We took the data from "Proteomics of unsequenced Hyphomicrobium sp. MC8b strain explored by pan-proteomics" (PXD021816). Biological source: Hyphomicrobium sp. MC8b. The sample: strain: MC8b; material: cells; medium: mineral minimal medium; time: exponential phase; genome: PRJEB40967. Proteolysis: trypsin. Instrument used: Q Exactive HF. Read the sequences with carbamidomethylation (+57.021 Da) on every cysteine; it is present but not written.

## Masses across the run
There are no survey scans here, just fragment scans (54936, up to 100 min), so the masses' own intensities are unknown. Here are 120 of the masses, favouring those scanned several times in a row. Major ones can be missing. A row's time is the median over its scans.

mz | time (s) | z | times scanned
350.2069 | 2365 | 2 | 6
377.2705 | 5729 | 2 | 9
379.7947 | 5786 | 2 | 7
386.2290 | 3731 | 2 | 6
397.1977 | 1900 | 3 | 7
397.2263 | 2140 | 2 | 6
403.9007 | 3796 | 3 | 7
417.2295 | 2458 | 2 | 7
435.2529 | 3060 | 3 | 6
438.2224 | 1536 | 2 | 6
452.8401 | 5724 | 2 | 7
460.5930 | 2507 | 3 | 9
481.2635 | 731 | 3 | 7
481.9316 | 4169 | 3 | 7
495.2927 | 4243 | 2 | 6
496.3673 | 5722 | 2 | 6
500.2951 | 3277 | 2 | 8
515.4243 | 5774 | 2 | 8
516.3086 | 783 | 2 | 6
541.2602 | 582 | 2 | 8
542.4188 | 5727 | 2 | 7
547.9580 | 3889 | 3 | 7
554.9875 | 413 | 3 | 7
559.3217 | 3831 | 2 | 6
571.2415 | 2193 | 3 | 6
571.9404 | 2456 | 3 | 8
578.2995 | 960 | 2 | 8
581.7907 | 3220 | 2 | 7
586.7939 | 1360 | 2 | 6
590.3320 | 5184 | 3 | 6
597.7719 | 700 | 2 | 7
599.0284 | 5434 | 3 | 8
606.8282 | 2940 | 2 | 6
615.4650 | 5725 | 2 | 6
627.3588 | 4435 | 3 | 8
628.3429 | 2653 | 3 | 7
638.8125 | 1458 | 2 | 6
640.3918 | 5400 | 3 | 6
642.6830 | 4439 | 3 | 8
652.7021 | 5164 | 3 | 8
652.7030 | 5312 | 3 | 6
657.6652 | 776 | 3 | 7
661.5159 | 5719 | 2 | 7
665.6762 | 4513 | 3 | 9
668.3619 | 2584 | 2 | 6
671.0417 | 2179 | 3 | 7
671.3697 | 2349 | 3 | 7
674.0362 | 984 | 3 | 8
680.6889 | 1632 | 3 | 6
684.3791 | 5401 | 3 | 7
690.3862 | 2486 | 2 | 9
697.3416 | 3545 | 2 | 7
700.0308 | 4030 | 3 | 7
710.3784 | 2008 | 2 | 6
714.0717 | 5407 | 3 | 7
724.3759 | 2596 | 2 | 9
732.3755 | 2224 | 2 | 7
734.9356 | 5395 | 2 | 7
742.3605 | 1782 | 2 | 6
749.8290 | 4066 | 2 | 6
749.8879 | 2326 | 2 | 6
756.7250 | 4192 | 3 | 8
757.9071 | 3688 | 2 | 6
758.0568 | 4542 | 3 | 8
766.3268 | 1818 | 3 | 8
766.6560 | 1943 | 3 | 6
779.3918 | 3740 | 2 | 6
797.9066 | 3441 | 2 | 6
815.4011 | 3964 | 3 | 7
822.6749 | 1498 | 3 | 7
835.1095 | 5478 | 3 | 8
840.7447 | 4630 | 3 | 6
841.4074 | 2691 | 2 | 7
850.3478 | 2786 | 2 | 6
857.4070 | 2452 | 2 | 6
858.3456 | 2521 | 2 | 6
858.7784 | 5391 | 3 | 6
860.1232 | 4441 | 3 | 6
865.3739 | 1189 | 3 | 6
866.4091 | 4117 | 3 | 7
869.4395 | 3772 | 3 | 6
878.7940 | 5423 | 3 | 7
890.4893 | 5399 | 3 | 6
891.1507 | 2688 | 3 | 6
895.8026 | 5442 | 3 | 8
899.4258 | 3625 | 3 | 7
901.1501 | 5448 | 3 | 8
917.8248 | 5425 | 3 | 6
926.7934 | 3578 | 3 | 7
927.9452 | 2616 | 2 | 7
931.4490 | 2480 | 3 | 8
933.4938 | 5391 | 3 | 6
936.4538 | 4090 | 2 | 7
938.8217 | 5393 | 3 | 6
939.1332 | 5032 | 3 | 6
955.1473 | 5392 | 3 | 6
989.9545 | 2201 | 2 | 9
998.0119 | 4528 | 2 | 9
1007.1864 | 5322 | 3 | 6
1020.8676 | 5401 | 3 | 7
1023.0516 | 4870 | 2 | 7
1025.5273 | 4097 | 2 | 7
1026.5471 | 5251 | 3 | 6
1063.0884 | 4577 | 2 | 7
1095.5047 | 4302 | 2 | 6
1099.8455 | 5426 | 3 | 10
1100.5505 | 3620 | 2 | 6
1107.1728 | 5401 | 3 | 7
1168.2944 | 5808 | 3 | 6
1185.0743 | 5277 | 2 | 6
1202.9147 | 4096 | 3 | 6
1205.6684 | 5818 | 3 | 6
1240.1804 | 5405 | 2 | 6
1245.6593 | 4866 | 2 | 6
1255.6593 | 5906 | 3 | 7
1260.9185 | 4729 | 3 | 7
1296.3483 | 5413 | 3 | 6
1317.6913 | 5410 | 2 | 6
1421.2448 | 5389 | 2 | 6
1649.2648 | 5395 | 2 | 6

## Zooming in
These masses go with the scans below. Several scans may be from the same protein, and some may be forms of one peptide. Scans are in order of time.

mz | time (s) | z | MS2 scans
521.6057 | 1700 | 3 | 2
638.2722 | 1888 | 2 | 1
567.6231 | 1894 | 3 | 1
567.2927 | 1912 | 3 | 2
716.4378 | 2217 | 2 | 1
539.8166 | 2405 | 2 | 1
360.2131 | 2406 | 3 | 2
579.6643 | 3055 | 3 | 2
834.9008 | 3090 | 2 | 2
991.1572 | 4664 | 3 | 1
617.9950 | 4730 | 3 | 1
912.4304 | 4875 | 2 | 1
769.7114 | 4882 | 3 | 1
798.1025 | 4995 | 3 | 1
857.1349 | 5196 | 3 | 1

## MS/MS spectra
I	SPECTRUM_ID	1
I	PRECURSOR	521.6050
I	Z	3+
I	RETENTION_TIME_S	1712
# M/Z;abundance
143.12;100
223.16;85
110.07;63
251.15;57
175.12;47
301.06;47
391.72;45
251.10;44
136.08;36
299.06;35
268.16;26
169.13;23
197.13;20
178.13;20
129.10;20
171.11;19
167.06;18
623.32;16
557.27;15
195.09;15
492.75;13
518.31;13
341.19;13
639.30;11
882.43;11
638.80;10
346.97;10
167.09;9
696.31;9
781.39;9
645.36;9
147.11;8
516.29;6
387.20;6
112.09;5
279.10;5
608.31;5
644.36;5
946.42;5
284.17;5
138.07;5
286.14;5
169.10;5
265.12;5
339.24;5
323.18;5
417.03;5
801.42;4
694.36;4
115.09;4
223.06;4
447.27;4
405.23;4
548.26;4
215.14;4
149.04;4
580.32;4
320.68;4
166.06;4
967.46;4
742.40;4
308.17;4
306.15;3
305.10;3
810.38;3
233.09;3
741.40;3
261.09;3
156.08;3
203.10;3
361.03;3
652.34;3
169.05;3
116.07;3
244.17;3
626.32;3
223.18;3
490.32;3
Interpreted peaks: 147.11 (y1 +K) | 284.17 (y2 +H) | 341.19 (y3 +G) | 946.42 (y8) | 608.31 (y11(2+) +VAV) | 251.15 (b2 +HI) | 447.27 (b4 +PV) | 518.31 (b5 +A) | 129.10 (y1-H2O) | 323.18 (y3-H2O) | 652.34 (y6-CH4SO) | 882.43 (y8-CH4SO) | 223.16 (a2) | 268.16 (int PVA) | 308.17 (int IGH) | 110.07 (immonium H)
Peptide: HIPVAVTEDM[+15.9949]IGHK
Probability correct: 99%

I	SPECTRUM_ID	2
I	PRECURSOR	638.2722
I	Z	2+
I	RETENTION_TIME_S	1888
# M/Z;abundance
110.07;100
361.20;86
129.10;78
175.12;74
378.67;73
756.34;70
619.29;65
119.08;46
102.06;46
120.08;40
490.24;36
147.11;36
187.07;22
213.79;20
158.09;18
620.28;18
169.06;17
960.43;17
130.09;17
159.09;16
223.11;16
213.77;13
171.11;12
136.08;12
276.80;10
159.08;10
Interpreted peaks: 175.12 (y1 +R) | 361.20 (y2 +W) | 490.24 (y3 +E) | 619.29 (y4 +E) | 756.34 (y5 +H) | 378.67 (y5(2+)) | 960.43 (y7 +GF) | 187.07 (b2 +EG) | 158.09 (y1-NH3) | 169.06 (b2-H2O) | 102.06 (a1) | 159.08 (a2) | 110.07 (immonium H) | 120.08 (immonium F) | 159.09 (immonium W)
Peptide: EGEGFHEEWR
Probability correct: 99%
Protein: Uncharacterized conserved protein, Alpha-E superfamily (SAMN04488557_3097, A0A1I7NRL4, Hyphomicrobium facile)

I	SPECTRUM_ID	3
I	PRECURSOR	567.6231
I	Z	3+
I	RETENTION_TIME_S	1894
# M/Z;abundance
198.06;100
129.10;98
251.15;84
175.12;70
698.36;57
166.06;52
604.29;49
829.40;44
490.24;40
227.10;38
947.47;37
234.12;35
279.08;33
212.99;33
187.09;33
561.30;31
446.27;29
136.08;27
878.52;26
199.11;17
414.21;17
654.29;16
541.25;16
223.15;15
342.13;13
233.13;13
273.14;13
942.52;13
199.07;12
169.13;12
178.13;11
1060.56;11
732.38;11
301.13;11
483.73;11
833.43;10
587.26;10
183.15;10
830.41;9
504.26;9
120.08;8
Interpreted peaks: 175.12 (y1 +R) | 490.24 (y4 +PSM) | 604.29 (y5 +N) | 732.38 (y6 +K) | 833.43 (y7 +T) | 947.47 (y8 +N) | 1060.56 (y9 +I) | 251.15 (b2 +IH) | 414.21 (b3 +Y) | 587.26 (y5-NH3) | 223.15 (a2) | 136.08 (immonium Y)
Peptide: IHYPEINTKNPSMR via the M+1 peak
Probability correct: 99%
Protein: DNA polymerase I (polA, A0A1I7NPU7, Hyphomicrobium facile)

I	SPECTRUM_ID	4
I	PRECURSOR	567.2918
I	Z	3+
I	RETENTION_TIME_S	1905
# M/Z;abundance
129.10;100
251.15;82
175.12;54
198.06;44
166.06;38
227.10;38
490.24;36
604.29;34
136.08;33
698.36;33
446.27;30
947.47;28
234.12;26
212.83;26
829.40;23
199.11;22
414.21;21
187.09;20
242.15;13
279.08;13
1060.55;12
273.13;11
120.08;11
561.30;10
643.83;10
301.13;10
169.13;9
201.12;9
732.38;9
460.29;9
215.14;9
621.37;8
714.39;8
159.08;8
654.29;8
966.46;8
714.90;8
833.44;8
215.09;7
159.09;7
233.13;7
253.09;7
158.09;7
Interpreted peaks: 175.12 (y1 +R) | 490.24 (y4 +PSM) | 604.29 (y5 +N) | 732.38 (y6 +K) | 833.44 (y7 +T) | 947.47 (y8 +N) | 1060.55 (y9 +I) | 643.83 (y11(2+) +PE) | 251.15 (b2 +IH) | 414.21 (b3 +Y) | 158.09 (y1-NH3) | 561.30 (p-H2O(3+)) | 136.08 (immonium Y)
Peptide: IHYPEINTKNPSMR
Probability correct: 99%
Protein: DNA polymerase I (polA, A0A1I7NPU7, Hyphomicrobium facile)

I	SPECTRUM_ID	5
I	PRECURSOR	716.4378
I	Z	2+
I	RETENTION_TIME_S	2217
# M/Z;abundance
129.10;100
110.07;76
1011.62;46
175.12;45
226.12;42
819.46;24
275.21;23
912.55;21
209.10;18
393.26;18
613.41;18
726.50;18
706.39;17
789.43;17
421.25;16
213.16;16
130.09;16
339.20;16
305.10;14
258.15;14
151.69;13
Interpreted peaks: 275.21 (y2 +KK) | 613.41 (y5 +PQL) | 726.50 (y6 +I) | 912.55 (y8 +AD) | 1011.62 (y9 +V) | 213.16 (b2 +VL) | 421.25 (b4 +AH) | 706.39 (b7 +VAD) | 819.46 (b8 +I) | 129.10 (y1-H2O) | 130.09 (y1-NH3) | 393.26 (a4) | 209.10 (int AH) | 226.12 (int PQ) | 339.20 (int IPQ) | 110.07 (immonium H)
Peptide: VLAHVADIPQLKK
Probability correct: 99%
Protein: DNA polymerase I (polA, A0A1I7NPU7, Hyphomicrobium facile)

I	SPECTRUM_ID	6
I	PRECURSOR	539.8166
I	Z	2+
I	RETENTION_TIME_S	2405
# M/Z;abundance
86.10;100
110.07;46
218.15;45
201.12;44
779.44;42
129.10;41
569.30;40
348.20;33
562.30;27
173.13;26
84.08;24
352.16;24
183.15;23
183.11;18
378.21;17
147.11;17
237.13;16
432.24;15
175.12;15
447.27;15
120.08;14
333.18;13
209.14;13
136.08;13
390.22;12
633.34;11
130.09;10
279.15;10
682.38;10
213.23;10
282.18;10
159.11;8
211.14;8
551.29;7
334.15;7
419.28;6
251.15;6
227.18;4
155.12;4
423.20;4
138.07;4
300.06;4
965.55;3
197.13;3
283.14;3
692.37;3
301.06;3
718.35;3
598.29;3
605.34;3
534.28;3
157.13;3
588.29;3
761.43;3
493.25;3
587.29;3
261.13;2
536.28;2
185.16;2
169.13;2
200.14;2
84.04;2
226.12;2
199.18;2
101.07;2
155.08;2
Interpreted peaks: 147.11 (y1 +K) | 218.15 (y2 +A) | 333.18 (y3 +D) | 432.24 (y4 +V) | 569.30 (y5 +H) | 682.38 (y6 +I) | 779.44 (y7 +P) | 390.22 (y7(2+)) | 965.55 (y9 +SV) | 201.12 (b2 +LS) | 129.10 (y1-H2O) | 130.09 (y1-NH3) | 200.14 (y2-H2O) | 551.29 (y5-H2O) | 761.43 (y7-H2O) | 183.11 (b2-H2O) | 282.18 (b3-H2O) | 173.13 (a2) | 169.13 (int VP-CO) | 183.15 (int PI-CO) | 197.13 (int VP) | 209.14 (int HV-CO) | 211.14 (int PI) | 237.13 (int HV) | 251.15 (int IH) | 348.20 (int PIH) | 352.16 (int HVD) | 423.20 (int HVDA) | 447.27 (int VPIH) | 562.30 (int PIHVD) | 633.34 (int PIHVDA) | 84.08 (immonium K-NH3) | 86.10 (immonium L/I) | 110.07 (immonium H)
Peptide: LSVPIHVDAK
Probability correct: 99%
Protein: DNA polymerase I (polA, A0A1I7NPU7, Hyphomicrobium facile)

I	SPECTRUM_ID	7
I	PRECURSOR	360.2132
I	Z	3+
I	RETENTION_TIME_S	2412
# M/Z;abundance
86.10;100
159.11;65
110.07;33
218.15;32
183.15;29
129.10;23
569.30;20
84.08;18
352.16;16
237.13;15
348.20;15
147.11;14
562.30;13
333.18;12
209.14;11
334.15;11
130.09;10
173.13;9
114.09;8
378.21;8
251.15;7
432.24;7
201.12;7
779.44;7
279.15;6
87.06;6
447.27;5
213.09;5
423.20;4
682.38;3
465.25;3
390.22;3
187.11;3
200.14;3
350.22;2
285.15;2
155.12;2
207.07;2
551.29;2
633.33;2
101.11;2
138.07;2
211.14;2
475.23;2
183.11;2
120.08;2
Same neutral mass as scan 6, at another charge and at about the same time. Shared peaks include scan 6's y1, y2, y3, y4, y5, y6, y7 and y7(2+).
Interpreted peaks: 147.11 (y1 +K) | 218.15 (y2 +A) | 333.18 (y3 +D) | 432.24 (y4 +V) | 569.30 (y5 +H) | 285.15 (y5(2+)) | 682.38 (y6 +I) | 779.44 (y7 +P) | 390.22 (y7(2+)) | 201.12 (b2 +LS) | 129.10 (y1-H2O) | 130.09 (y1-NH3) | 200.14 (y2-H2O) | 551.29 (y5-H2O) | 183.11 (b2-H2O) | 173.13 (a2) | 159.11 (int SV-CO) | 183.15 (int PI-CO) | 187.11 (int SV) | 209.14 (int HV-CO) | 211.14 (int PI) | 237.13 (int HV) | 251.15 (int IH) | 348.20 (int PIH) | 350.22 (int IHV) | 352.16 (int HVD) | 423.20 (int HVDA) | 447.27 (int VPIH) | 465.25 (int IHVD) | 562.30 (int PIHVD) | 84.08 (immonium K-NH3) | 86.10 (immonium L/I) | 101.11 (immonium K) | 110.07 (immonium H)
Peptide: LSVPIHVDAK
Probability correct: 99%
Protein: DNA polymerase I (polA, A0A1I7NPU7, Hyphomicrobium facile)

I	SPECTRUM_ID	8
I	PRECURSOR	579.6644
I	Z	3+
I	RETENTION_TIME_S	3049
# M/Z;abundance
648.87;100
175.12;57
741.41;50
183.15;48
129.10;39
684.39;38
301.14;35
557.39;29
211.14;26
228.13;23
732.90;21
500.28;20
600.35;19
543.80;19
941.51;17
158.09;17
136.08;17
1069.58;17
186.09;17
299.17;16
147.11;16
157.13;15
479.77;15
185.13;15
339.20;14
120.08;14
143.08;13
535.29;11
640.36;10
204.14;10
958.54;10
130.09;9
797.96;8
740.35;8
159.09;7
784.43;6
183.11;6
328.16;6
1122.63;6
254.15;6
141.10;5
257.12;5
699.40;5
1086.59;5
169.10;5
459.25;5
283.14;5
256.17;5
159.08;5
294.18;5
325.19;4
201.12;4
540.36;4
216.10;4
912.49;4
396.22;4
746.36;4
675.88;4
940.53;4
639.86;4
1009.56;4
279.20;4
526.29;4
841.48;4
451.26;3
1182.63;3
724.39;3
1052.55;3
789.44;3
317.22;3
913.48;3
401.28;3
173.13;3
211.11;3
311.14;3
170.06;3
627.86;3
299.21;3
Interpreted peaks: 175.12 (y1 +R) | 557.39 (y4 +IIR) | 279.20 (y4(2+)) | 451.26 (y8(2+)) | 958.54 (y9 +G) | 479.77 (y9(2+)) | 543.80 (y10(2+) +Q) | 600.35 (y11(2+) +I) | 648.87 (y12(2+) +P) | 684.39 (y13(2+) +A) | 741.41 (y14(2+) +N) | 143.08 (b2 +AA) | 256.17 (b3 +I) | 158.09 (y1-NH3) | 540.36 (y4-NH3) | 940.53 (y9-H2O) | 941.51 (y9-NH3) | 1069.58 (y10-NH3) | 535.29 (y10-NH3(2+)) | 640.36 (y12-NH3(2+)) | 675.88 (y13-NH3(2+)) | 732.90 (y14-NH3(2+)) | 789.44 (y15-NH3(2+)) | 141.10 (int AP-CO) | 157.13 (int AI-CO) | 159.08 (int SA) | 169.10 (int AP) | 183.15 (int PI-CO) | 185.13 (int AI) | 186.09 (int NA) | 211.14 (int PI) | 216.10 (int GSA) | 228.13 (int IN) | 283.14 (int NAP) | 299.17 (int AIN) | 339.20 (int PIQ) | 396.22 (int INAP)
Peptide: AAINAPIQGSAADIIRR
Probability correct: 99%
Protein: DNA polymerase I (polA, A0A1I7NPU7, Hyphomicrobium facile)

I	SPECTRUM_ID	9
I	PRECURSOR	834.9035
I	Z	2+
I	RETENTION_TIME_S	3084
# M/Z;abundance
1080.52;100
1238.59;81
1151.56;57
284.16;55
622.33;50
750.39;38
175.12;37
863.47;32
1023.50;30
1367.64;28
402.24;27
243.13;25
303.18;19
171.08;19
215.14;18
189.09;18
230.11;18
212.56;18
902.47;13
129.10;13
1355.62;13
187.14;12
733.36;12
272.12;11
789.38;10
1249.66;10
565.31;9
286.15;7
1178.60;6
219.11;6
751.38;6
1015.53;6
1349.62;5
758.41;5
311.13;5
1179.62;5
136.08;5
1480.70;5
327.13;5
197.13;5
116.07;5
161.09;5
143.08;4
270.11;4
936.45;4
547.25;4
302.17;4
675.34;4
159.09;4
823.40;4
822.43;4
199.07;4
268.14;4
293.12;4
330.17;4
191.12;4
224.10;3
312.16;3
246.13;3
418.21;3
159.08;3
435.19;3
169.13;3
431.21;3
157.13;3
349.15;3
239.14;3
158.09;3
Interpreted peaks: 175.12 (y1 +R) | 303.18 (y2 +Q) | 402.24 (y3 +V) | 565.31 (y4 +Y) | 622.33 (y5 +G) | 750.39 (y6 +Q) | 863.47 (y7 +L) | 1023.50 (y8 +C) | 1080.52 (y9 +G) | 1151.56 (y10 +A) | 1238.59 (y11 +S) | 1367.64 (y12 +E) | 1480.70 (y13 +L) | 189.09 (b2 +ST) | 302.17 (b3 +L) | 431.21 (b4 +E) | 158.09 (y1-NH3) | 286.15 (y2-NH3) | 733.36 (y6-NH3) | 171.08 (b2-H2O) | 284.16 (b3-H2O) | 1349.62 (b13-NH3) | 161.09 (a2) | 159.08 (int SA) | 187.14 (int TL-CO) | 197.13 (int TL-H2O) | 215.14 (int TL) | 243.13 (int LE) | 312.16 (int LES-H2O) | 330.17 (int LES) | 349.15 (int QGY) | 136.08 (immonium Y)
Peptide: STLESAGCLQGYVQR
Probability correct: 99%
Protein: Uncharacterized conserved protein, Alpha-E superfamily (SAMN04488557_3097, A0A1I7NRL4, Hyphomicrobium facile)

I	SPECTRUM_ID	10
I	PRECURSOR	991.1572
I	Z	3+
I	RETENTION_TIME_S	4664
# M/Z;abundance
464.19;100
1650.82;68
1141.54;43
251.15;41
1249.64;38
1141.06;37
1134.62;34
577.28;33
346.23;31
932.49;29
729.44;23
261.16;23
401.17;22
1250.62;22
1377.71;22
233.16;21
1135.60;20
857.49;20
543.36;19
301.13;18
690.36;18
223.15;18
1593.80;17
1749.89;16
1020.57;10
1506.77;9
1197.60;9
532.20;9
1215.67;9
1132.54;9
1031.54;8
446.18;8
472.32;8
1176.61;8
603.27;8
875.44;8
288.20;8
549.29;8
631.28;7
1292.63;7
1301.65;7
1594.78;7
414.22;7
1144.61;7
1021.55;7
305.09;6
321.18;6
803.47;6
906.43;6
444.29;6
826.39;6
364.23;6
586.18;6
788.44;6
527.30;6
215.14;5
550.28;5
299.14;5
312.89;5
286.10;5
Interpreted peaks: 288.20 (y2 +LR) | 472.32 (y4 +AL) | 543.36 (y5 +A) | 729.44 (y6 +W) | 857.49 (y7 +Q) | 1020.57 (y8 +Y) | 1134.62 (y9 +N) | 1249.64 (y10 +D) | 1377.71 (y11 +K) | 1506.77 (y12 +E) | 1593.80 (y13 +S) | 1650.82 (y14 +G) | 1749.89 (y15 +V) | 875.44 (y15(2+)) | 1141.06 (y20(2+)) | 1197.60 (y21(2+) +L) | 464.19 (b3 +YYH) | 577.28 (b4 +L) | 690.36 (b5 +L) | 1132.54 (y20-NH3(2+)) | 446.18 (b3-H2O) | 299.14 (a2) | 223.15 (int HL-CO) | 251.15 (int HL) | 301.13 (int YH) | 364.23 (int HLL) | 401.17 (int PSSE) | 414.22 (int YHL) | 527.30 (int YHLL) | 532.20 (int PSSEM) | 631.28 (int PSSEMV)
Peptide: YYHLLPSSEMVGSEKDNYQWAALLR via the M+1 peak
Probability correct: 99%
Protein: Uncharacterized conserved protein, Alpha-E superfamily (SAMN04488557_3097, A0A1I7NRL4, Hyphomicrobium facile)

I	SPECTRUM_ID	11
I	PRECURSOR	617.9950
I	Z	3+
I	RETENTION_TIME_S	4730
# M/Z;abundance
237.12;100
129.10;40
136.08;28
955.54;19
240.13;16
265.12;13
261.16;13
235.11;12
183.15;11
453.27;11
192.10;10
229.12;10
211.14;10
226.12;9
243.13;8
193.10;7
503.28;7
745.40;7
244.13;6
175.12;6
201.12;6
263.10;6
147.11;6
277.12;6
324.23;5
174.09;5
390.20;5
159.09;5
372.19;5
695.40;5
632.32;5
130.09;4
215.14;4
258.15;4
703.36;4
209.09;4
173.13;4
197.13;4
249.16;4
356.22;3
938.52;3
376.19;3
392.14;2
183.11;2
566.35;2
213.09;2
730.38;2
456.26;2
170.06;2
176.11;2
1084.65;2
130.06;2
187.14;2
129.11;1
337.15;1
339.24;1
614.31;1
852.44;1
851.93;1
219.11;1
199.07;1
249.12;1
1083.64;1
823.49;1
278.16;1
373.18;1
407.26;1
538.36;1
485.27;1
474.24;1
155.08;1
Interpreted peaks: 147.11 (y1 +K) | 261.16 (y2 +N) | 390.20 (y3 +E) | 503.28 (y4 +L) | 632.32 (y5 +E) | 745.40 (y6 +L) | 955.54 (y8 +PI) | 1083.64 (y9 +K) | 265.12 (b2 +TY) | 129.10 (y1-H2O) | 130.09 (y1-NH3) | 244.13 (y2-NH3) | 372.19 (y3-H2O) | 485.27 (y4-H2O) | 614.31 (y5-H2O) | 938.52 (y8-NH3) | 237.12 (a2) | 183.15 (int PI-CO) | 201.12 (int LD-CO) | 211.14 (int PI) | 215.14 (int LE-CO) | 229.12 (int LD) | 235.11 (int DF-CO) | 240.13 (int EK-H2O) | 243.13 (int LE) | 249.12 (int FE-CO) | 258.15 (int EK) | 263.10 (int DF) | 277.12 (int FE) | 324.23 (int PIL) | 339.24 (int KPI) | 356.22 (int ILE) | 376.19 (int LDF) | 392.14 (int DFE) | 453.27 (int PILE) | 566.35 (int PILEL) | 695.40 (int PILELE) | 136.08 (immonium Y) | 1084.65 (y9 isotope)
Peptide: TYLDFEKPILELENK
Probability correct: 99%
Protein: Acetyl-coenzyme A carboxylase carboxyl transferase subunit alpha (accA, A0A1I7NRY4, Hyphomicrobium facile)

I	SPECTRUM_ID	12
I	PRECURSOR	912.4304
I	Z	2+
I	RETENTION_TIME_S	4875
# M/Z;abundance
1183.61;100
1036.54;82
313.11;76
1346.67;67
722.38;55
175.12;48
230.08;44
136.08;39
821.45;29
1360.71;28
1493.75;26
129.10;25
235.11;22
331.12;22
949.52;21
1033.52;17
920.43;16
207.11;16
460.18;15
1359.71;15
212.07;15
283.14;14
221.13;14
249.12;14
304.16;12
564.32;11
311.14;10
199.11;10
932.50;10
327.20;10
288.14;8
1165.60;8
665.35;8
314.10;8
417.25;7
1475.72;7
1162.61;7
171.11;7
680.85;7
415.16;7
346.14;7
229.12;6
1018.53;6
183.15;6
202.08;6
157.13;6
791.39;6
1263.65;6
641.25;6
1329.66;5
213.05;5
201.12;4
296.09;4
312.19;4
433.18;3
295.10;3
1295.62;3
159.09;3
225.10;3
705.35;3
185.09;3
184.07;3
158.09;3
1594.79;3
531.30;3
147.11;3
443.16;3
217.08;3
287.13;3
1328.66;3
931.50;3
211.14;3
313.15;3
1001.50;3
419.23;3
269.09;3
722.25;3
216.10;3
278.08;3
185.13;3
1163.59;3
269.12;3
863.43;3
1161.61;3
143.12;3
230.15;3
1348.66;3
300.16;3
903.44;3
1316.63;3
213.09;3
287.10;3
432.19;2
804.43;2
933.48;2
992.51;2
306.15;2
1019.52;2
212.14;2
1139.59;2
Interpreted peaks: 175.12 (y1 +R) | 304.16 (y2 +E) | 417.25 (y3 +I) | 564.32 (y4 +F) | 722.38 (y6 +GT) | 821.45 (y7 +V) | 949.52 (y8 +Q) | 1036.54 (y9 +S) | 1183.61 (y10 +F) | 1346.67 (y11 +Y) | 1493.75 (y12 +F) | 1594.79 (y13 +T) | 230.08 (b2 +ND) | 331.12 (b3 +T) | 641.25 (b5 +FY) | 158.09 (y1-NH3) | 287.13 (y2-NH3) | 705.35 (y6-NH3) | 804.43 (y7-NH3) | 931.50 (y8-H2O) | 1018.53 (y9-H2O) | 1019.52 (y9-NH3) | 1165.60 (y10-H2O) | 1328.66 (y11-H2O) | 1475.72 (y12-H2O) | 212.07 (b2-H2O) | 213.05 (b2-NH3) | 313.11 (b3-H2O) | 314.10 (b3-NH3) | 460.18 (b4-H2O) | 202.08 (a2) | 207.11 (int FS-CO) | 216.10 (int SQ) | 217.08 (int DT) | 221.13 (int TF-CO) | 235.11 (int FS) | 249.12 (int TF) | 283.14 (int FY-CO) | 311.14 (int FY) | 419.23 (int GTFI) | 136.08 (immonium Y)
Peptide: NDTFYFSQVGTFIER
Probability correct: 99%
Protein: Uncharacterized conserved protein, Alpha-E superfamily (SAMN04488557_3097, A0A1I7NRL4, Hyphomicrobium facile)

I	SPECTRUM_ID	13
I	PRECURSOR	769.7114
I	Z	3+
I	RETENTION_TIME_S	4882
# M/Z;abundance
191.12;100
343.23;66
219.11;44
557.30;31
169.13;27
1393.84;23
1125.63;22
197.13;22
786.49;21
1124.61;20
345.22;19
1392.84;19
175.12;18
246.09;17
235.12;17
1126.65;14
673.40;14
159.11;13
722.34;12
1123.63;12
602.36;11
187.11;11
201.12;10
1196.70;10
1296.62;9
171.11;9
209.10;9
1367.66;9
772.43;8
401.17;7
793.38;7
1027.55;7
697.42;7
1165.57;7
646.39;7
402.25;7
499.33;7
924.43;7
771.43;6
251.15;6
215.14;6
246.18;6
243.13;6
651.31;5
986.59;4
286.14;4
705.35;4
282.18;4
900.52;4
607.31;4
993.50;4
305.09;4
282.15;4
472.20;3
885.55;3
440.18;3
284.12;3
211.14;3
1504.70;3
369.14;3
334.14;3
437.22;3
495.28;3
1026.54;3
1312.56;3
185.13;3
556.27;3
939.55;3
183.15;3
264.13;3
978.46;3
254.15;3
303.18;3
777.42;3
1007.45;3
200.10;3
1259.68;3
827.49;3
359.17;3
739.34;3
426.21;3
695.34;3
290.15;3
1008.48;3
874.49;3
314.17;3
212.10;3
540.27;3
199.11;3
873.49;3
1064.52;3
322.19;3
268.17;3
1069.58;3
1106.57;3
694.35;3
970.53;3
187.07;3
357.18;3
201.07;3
Interpreted peaks: 246.18 (y2 +VK) | 343.23 (y3 +P) | 499.33 (y5 +GV) | 646.39 (y6 +F) | 993.50 (y9 +SEM) | 1165.57 (y11 +TA) | 1296.62 (y12 +M) | 1367.66 (y13 +A) | 1504.70 (y14 +H) | 219.11 (b2 +AF) | 290.15 (b3 +A) | 191.12 (a2) | 254.15 (int GVP) | 286.14 (int DGL) | 322.19 (int IHA) | 334.14 (int FAD) | 357.18 (int ADGL) | 401.17 (int DGLD) | 437.22 (int DIHA)
Peptide: AFADGLDIHAMTASEMFGVPVK
Probability correct: 99%
Protein: DNA polymerase I (polA, A0A1I7NPU7, Hyphomicrobium facile)

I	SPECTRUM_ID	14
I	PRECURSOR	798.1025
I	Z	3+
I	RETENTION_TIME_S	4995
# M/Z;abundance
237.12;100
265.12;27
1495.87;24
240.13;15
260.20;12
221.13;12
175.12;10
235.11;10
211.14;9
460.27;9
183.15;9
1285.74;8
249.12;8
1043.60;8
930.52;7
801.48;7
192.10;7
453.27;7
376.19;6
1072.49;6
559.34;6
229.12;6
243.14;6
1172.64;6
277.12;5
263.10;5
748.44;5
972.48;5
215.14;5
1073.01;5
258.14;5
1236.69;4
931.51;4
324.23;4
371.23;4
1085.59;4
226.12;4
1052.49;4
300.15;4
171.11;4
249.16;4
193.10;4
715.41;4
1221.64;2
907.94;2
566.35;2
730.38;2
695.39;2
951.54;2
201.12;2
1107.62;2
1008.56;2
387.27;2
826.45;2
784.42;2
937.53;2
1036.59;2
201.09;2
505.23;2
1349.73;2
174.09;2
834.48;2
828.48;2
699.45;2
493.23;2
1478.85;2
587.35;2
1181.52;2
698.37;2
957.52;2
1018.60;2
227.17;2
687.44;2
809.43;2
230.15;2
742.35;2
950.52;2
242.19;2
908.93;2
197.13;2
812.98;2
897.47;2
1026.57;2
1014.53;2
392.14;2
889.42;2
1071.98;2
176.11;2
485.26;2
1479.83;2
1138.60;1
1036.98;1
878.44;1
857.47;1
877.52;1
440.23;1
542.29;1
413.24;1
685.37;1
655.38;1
Compared with scan 11, the neutral mass is about 540.32 Da heavier. Recurring here: scan 11's b2. Shifted by that mass: scan 11's y1 to 687.44 (y6 here), y2 to 801.48 (y7 here), y3 to 930.52 (y8 here), y4 to 1043.60 (y9 here), y5 to 1172.64 (y10 here).
Interpreted peaks: 260.20 (y2 +LK) | 460.27 (y4 +AE) | 559.34 (y5 +V) | 687.44 (y6 +K) | 801.48 (y7 +N) | 930.52 (y8 +E) | 1043.60 (y9 +L) | 1172.64 (y10 +E) | 1285.74 (y11 +L) | 1495.87 (y13 +PI) | 748.44 (y13(2+)) | 265.12 (b2 +TY) | 493.23 (b4 +LD) | 242.19 (y2-H2O) | 371.23 (y3-H2O) | 1026.57 (y9-NH3) | 1478.85 (y13-NH3) | 237.12 (a2) | 171.11 (int VA) | 183.15 (int PI-CO) | 201.09 (int AE) | 201.12 (int LD-CO) | 211.14 (int PI) | 227.17 (int IL) | 229.12 (int LD) | 230.15 (int EK-CO) | 235.11 (int DF-CO) | 240.13 (int EK-H2O) | 249.12 (int FE-CO) | 258.14 (int EK) | 263.10 (int DF) | 277.12 (int FE) | 300.15 (int VAE) | 324.23 (int PIL) | 376.19 (int LDF) | 392.14 (int DFE) | 413.24 (int VAEL) | 453.27 (int PILE) | 505.23 (int LDFE) | 566.35 (int PILEL) | 695.39 (int PILELE)
Peptide: TYLDFEKPILELENKVAELK
Probability correct: 99%
Protein: Acetyl-coenzyme A carboxylase carboxyl transferase subunit alpha (accA, A0A1I7NRY4, Hyphomicrobium facile)

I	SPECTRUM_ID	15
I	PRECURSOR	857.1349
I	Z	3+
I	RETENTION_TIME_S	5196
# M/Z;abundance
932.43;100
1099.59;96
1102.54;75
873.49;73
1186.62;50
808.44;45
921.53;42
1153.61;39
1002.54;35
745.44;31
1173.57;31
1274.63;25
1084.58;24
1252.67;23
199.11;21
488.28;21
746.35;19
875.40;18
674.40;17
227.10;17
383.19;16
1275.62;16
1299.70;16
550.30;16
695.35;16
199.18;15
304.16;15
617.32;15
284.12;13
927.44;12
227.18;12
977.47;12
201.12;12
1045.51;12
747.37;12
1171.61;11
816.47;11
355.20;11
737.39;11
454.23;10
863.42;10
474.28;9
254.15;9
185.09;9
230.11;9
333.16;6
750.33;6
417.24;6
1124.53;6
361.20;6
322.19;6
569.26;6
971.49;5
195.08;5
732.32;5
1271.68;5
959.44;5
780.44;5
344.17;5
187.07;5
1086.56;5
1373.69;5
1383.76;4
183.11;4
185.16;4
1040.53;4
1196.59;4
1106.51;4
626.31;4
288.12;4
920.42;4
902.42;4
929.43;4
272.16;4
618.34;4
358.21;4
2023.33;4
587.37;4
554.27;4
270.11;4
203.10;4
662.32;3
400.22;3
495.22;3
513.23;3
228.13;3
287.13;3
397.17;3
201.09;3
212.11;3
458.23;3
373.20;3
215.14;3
Interpreted peaks: 361.20 (y2 +WR) | 474.28 (y3 +I) | 587.37 (y4 +I) | 674.40 (y5 +S) | 745.44 (y6 +A) | 816.47 (y7 +A) | 873.49 (y8 +G) | 1002.54 (y9 +E) | 1099.59 (y10 +P) | 550.30 (y10(2+)) | 1186.62 (y11 +S) | 1299.70 (y12 +I) | 227.18 (b2 +IL) | 358.21 (b3 +M) | 737.39 (b6 +LEH) | 808.44 (b7 +A) | 921.53 (b8 +I) | 1084.58 (b9 +Y) | 1171.61 (b10 +S) | 1383.76 (b12 +VI) | 344.17 (y2-NH3) | 1153.61 (b10-H2O) | 1252.67 (b11-H2O) | 199.18 (a2) | 183.11 (int IS-H2O) | 185.09 (int SP) | 187.07 (int EG) | 199.11 (int PE-CO) | 201.12 (int IS) | 227.10 (int PE) | 230.11 (int AAS) | 254.15 (int ASI-H2O) | 272.16 (int ASI) | 284.12 (int PEG) | 287.13 (int GAAS) | 322.19 (int HAI) | 513.23 (int PEGAAS)
Peptide: ILMLEHAIYSVISPEGAASIIWR
Probability correct: 99%
Protein: Acetyl-coenzyme A carboxylase carboxyl transferase subunit alpha (accA, A0A1I7NRY4, Hyphomicrobium facile)

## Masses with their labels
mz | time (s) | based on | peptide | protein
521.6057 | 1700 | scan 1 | HIPVAVTEDM[+15.9949]IGHK | -
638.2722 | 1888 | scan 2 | EGEGFHEEWR | Uncharacterized conserved protein, Alpha-E superfamily (A0A1I7NRL4)
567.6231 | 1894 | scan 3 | IHYPEINTKNPSMR via the M+1 peak | polA
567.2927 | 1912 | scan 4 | IHYPEINTKNPSMR | polA
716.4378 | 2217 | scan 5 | VLAHVADIPQLKK | polA
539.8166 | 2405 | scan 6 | LSVPIHVDAK | polA
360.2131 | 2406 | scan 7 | LSVPIHVDAK | polA
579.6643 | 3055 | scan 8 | AAINAPIQGSAADIIRR | polA
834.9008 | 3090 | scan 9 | STLESAGCLQGYVQR | Uncharacterized conserved protein, Alpha-E superfamily (A0A1I7NRL4)
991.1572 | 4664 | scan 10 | YYHLLPSSEMVGSEKDNYQWAALLR via the M+1 peak | Uncharacterized conserved protein, Alpha-E superfamily (A0A1I7NRL4)
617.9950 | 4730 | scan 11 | TYLDFEKPILELENK | accA
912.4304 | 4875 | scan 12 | NDTFYFSQVGTFIER | Uncharacterized conserved protein, Alpha-E superfamily (A0A1I7NRL4)
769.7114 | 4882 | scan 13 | AFADGLDIHAMTASEMFGVPVK | polA
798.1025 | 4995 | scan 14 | TYLDFEKPILELENKVAELK | accA
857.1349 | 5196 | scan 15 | ILMLEHAIYSVISPEGAASIIWR | accA

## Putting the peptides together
- Scans 2, 9, 10 and 12: 4 peptides of Uncharacterized conserved protein, Alpha-E superfamily (SAMN04488557_3097, A0A1I7NRL4, Hyphomicrobium facile). These scans cover residues 38-62, 156-170 and 182-206 of its 315 residues.
- Scans 3, 4, 5, 6, 7, 8 and 13: 5 peptides of DNA polymerase I (polA, A0A1I7NPU7, Hyphomicrobium facile). These scans cover residues 774-808, 884-897, 903-919 and 976-985 of its 994 residues.
- Scans 11, 14 and 15: 3 peptides of Acetyl-coenzyme A carboxylase carboxyl transferase subunit alpha (accA, A0A1I7NRY4, Hyphomicrobium facile). These scans cover residues 9-28 and 220-242 of its 321 residues.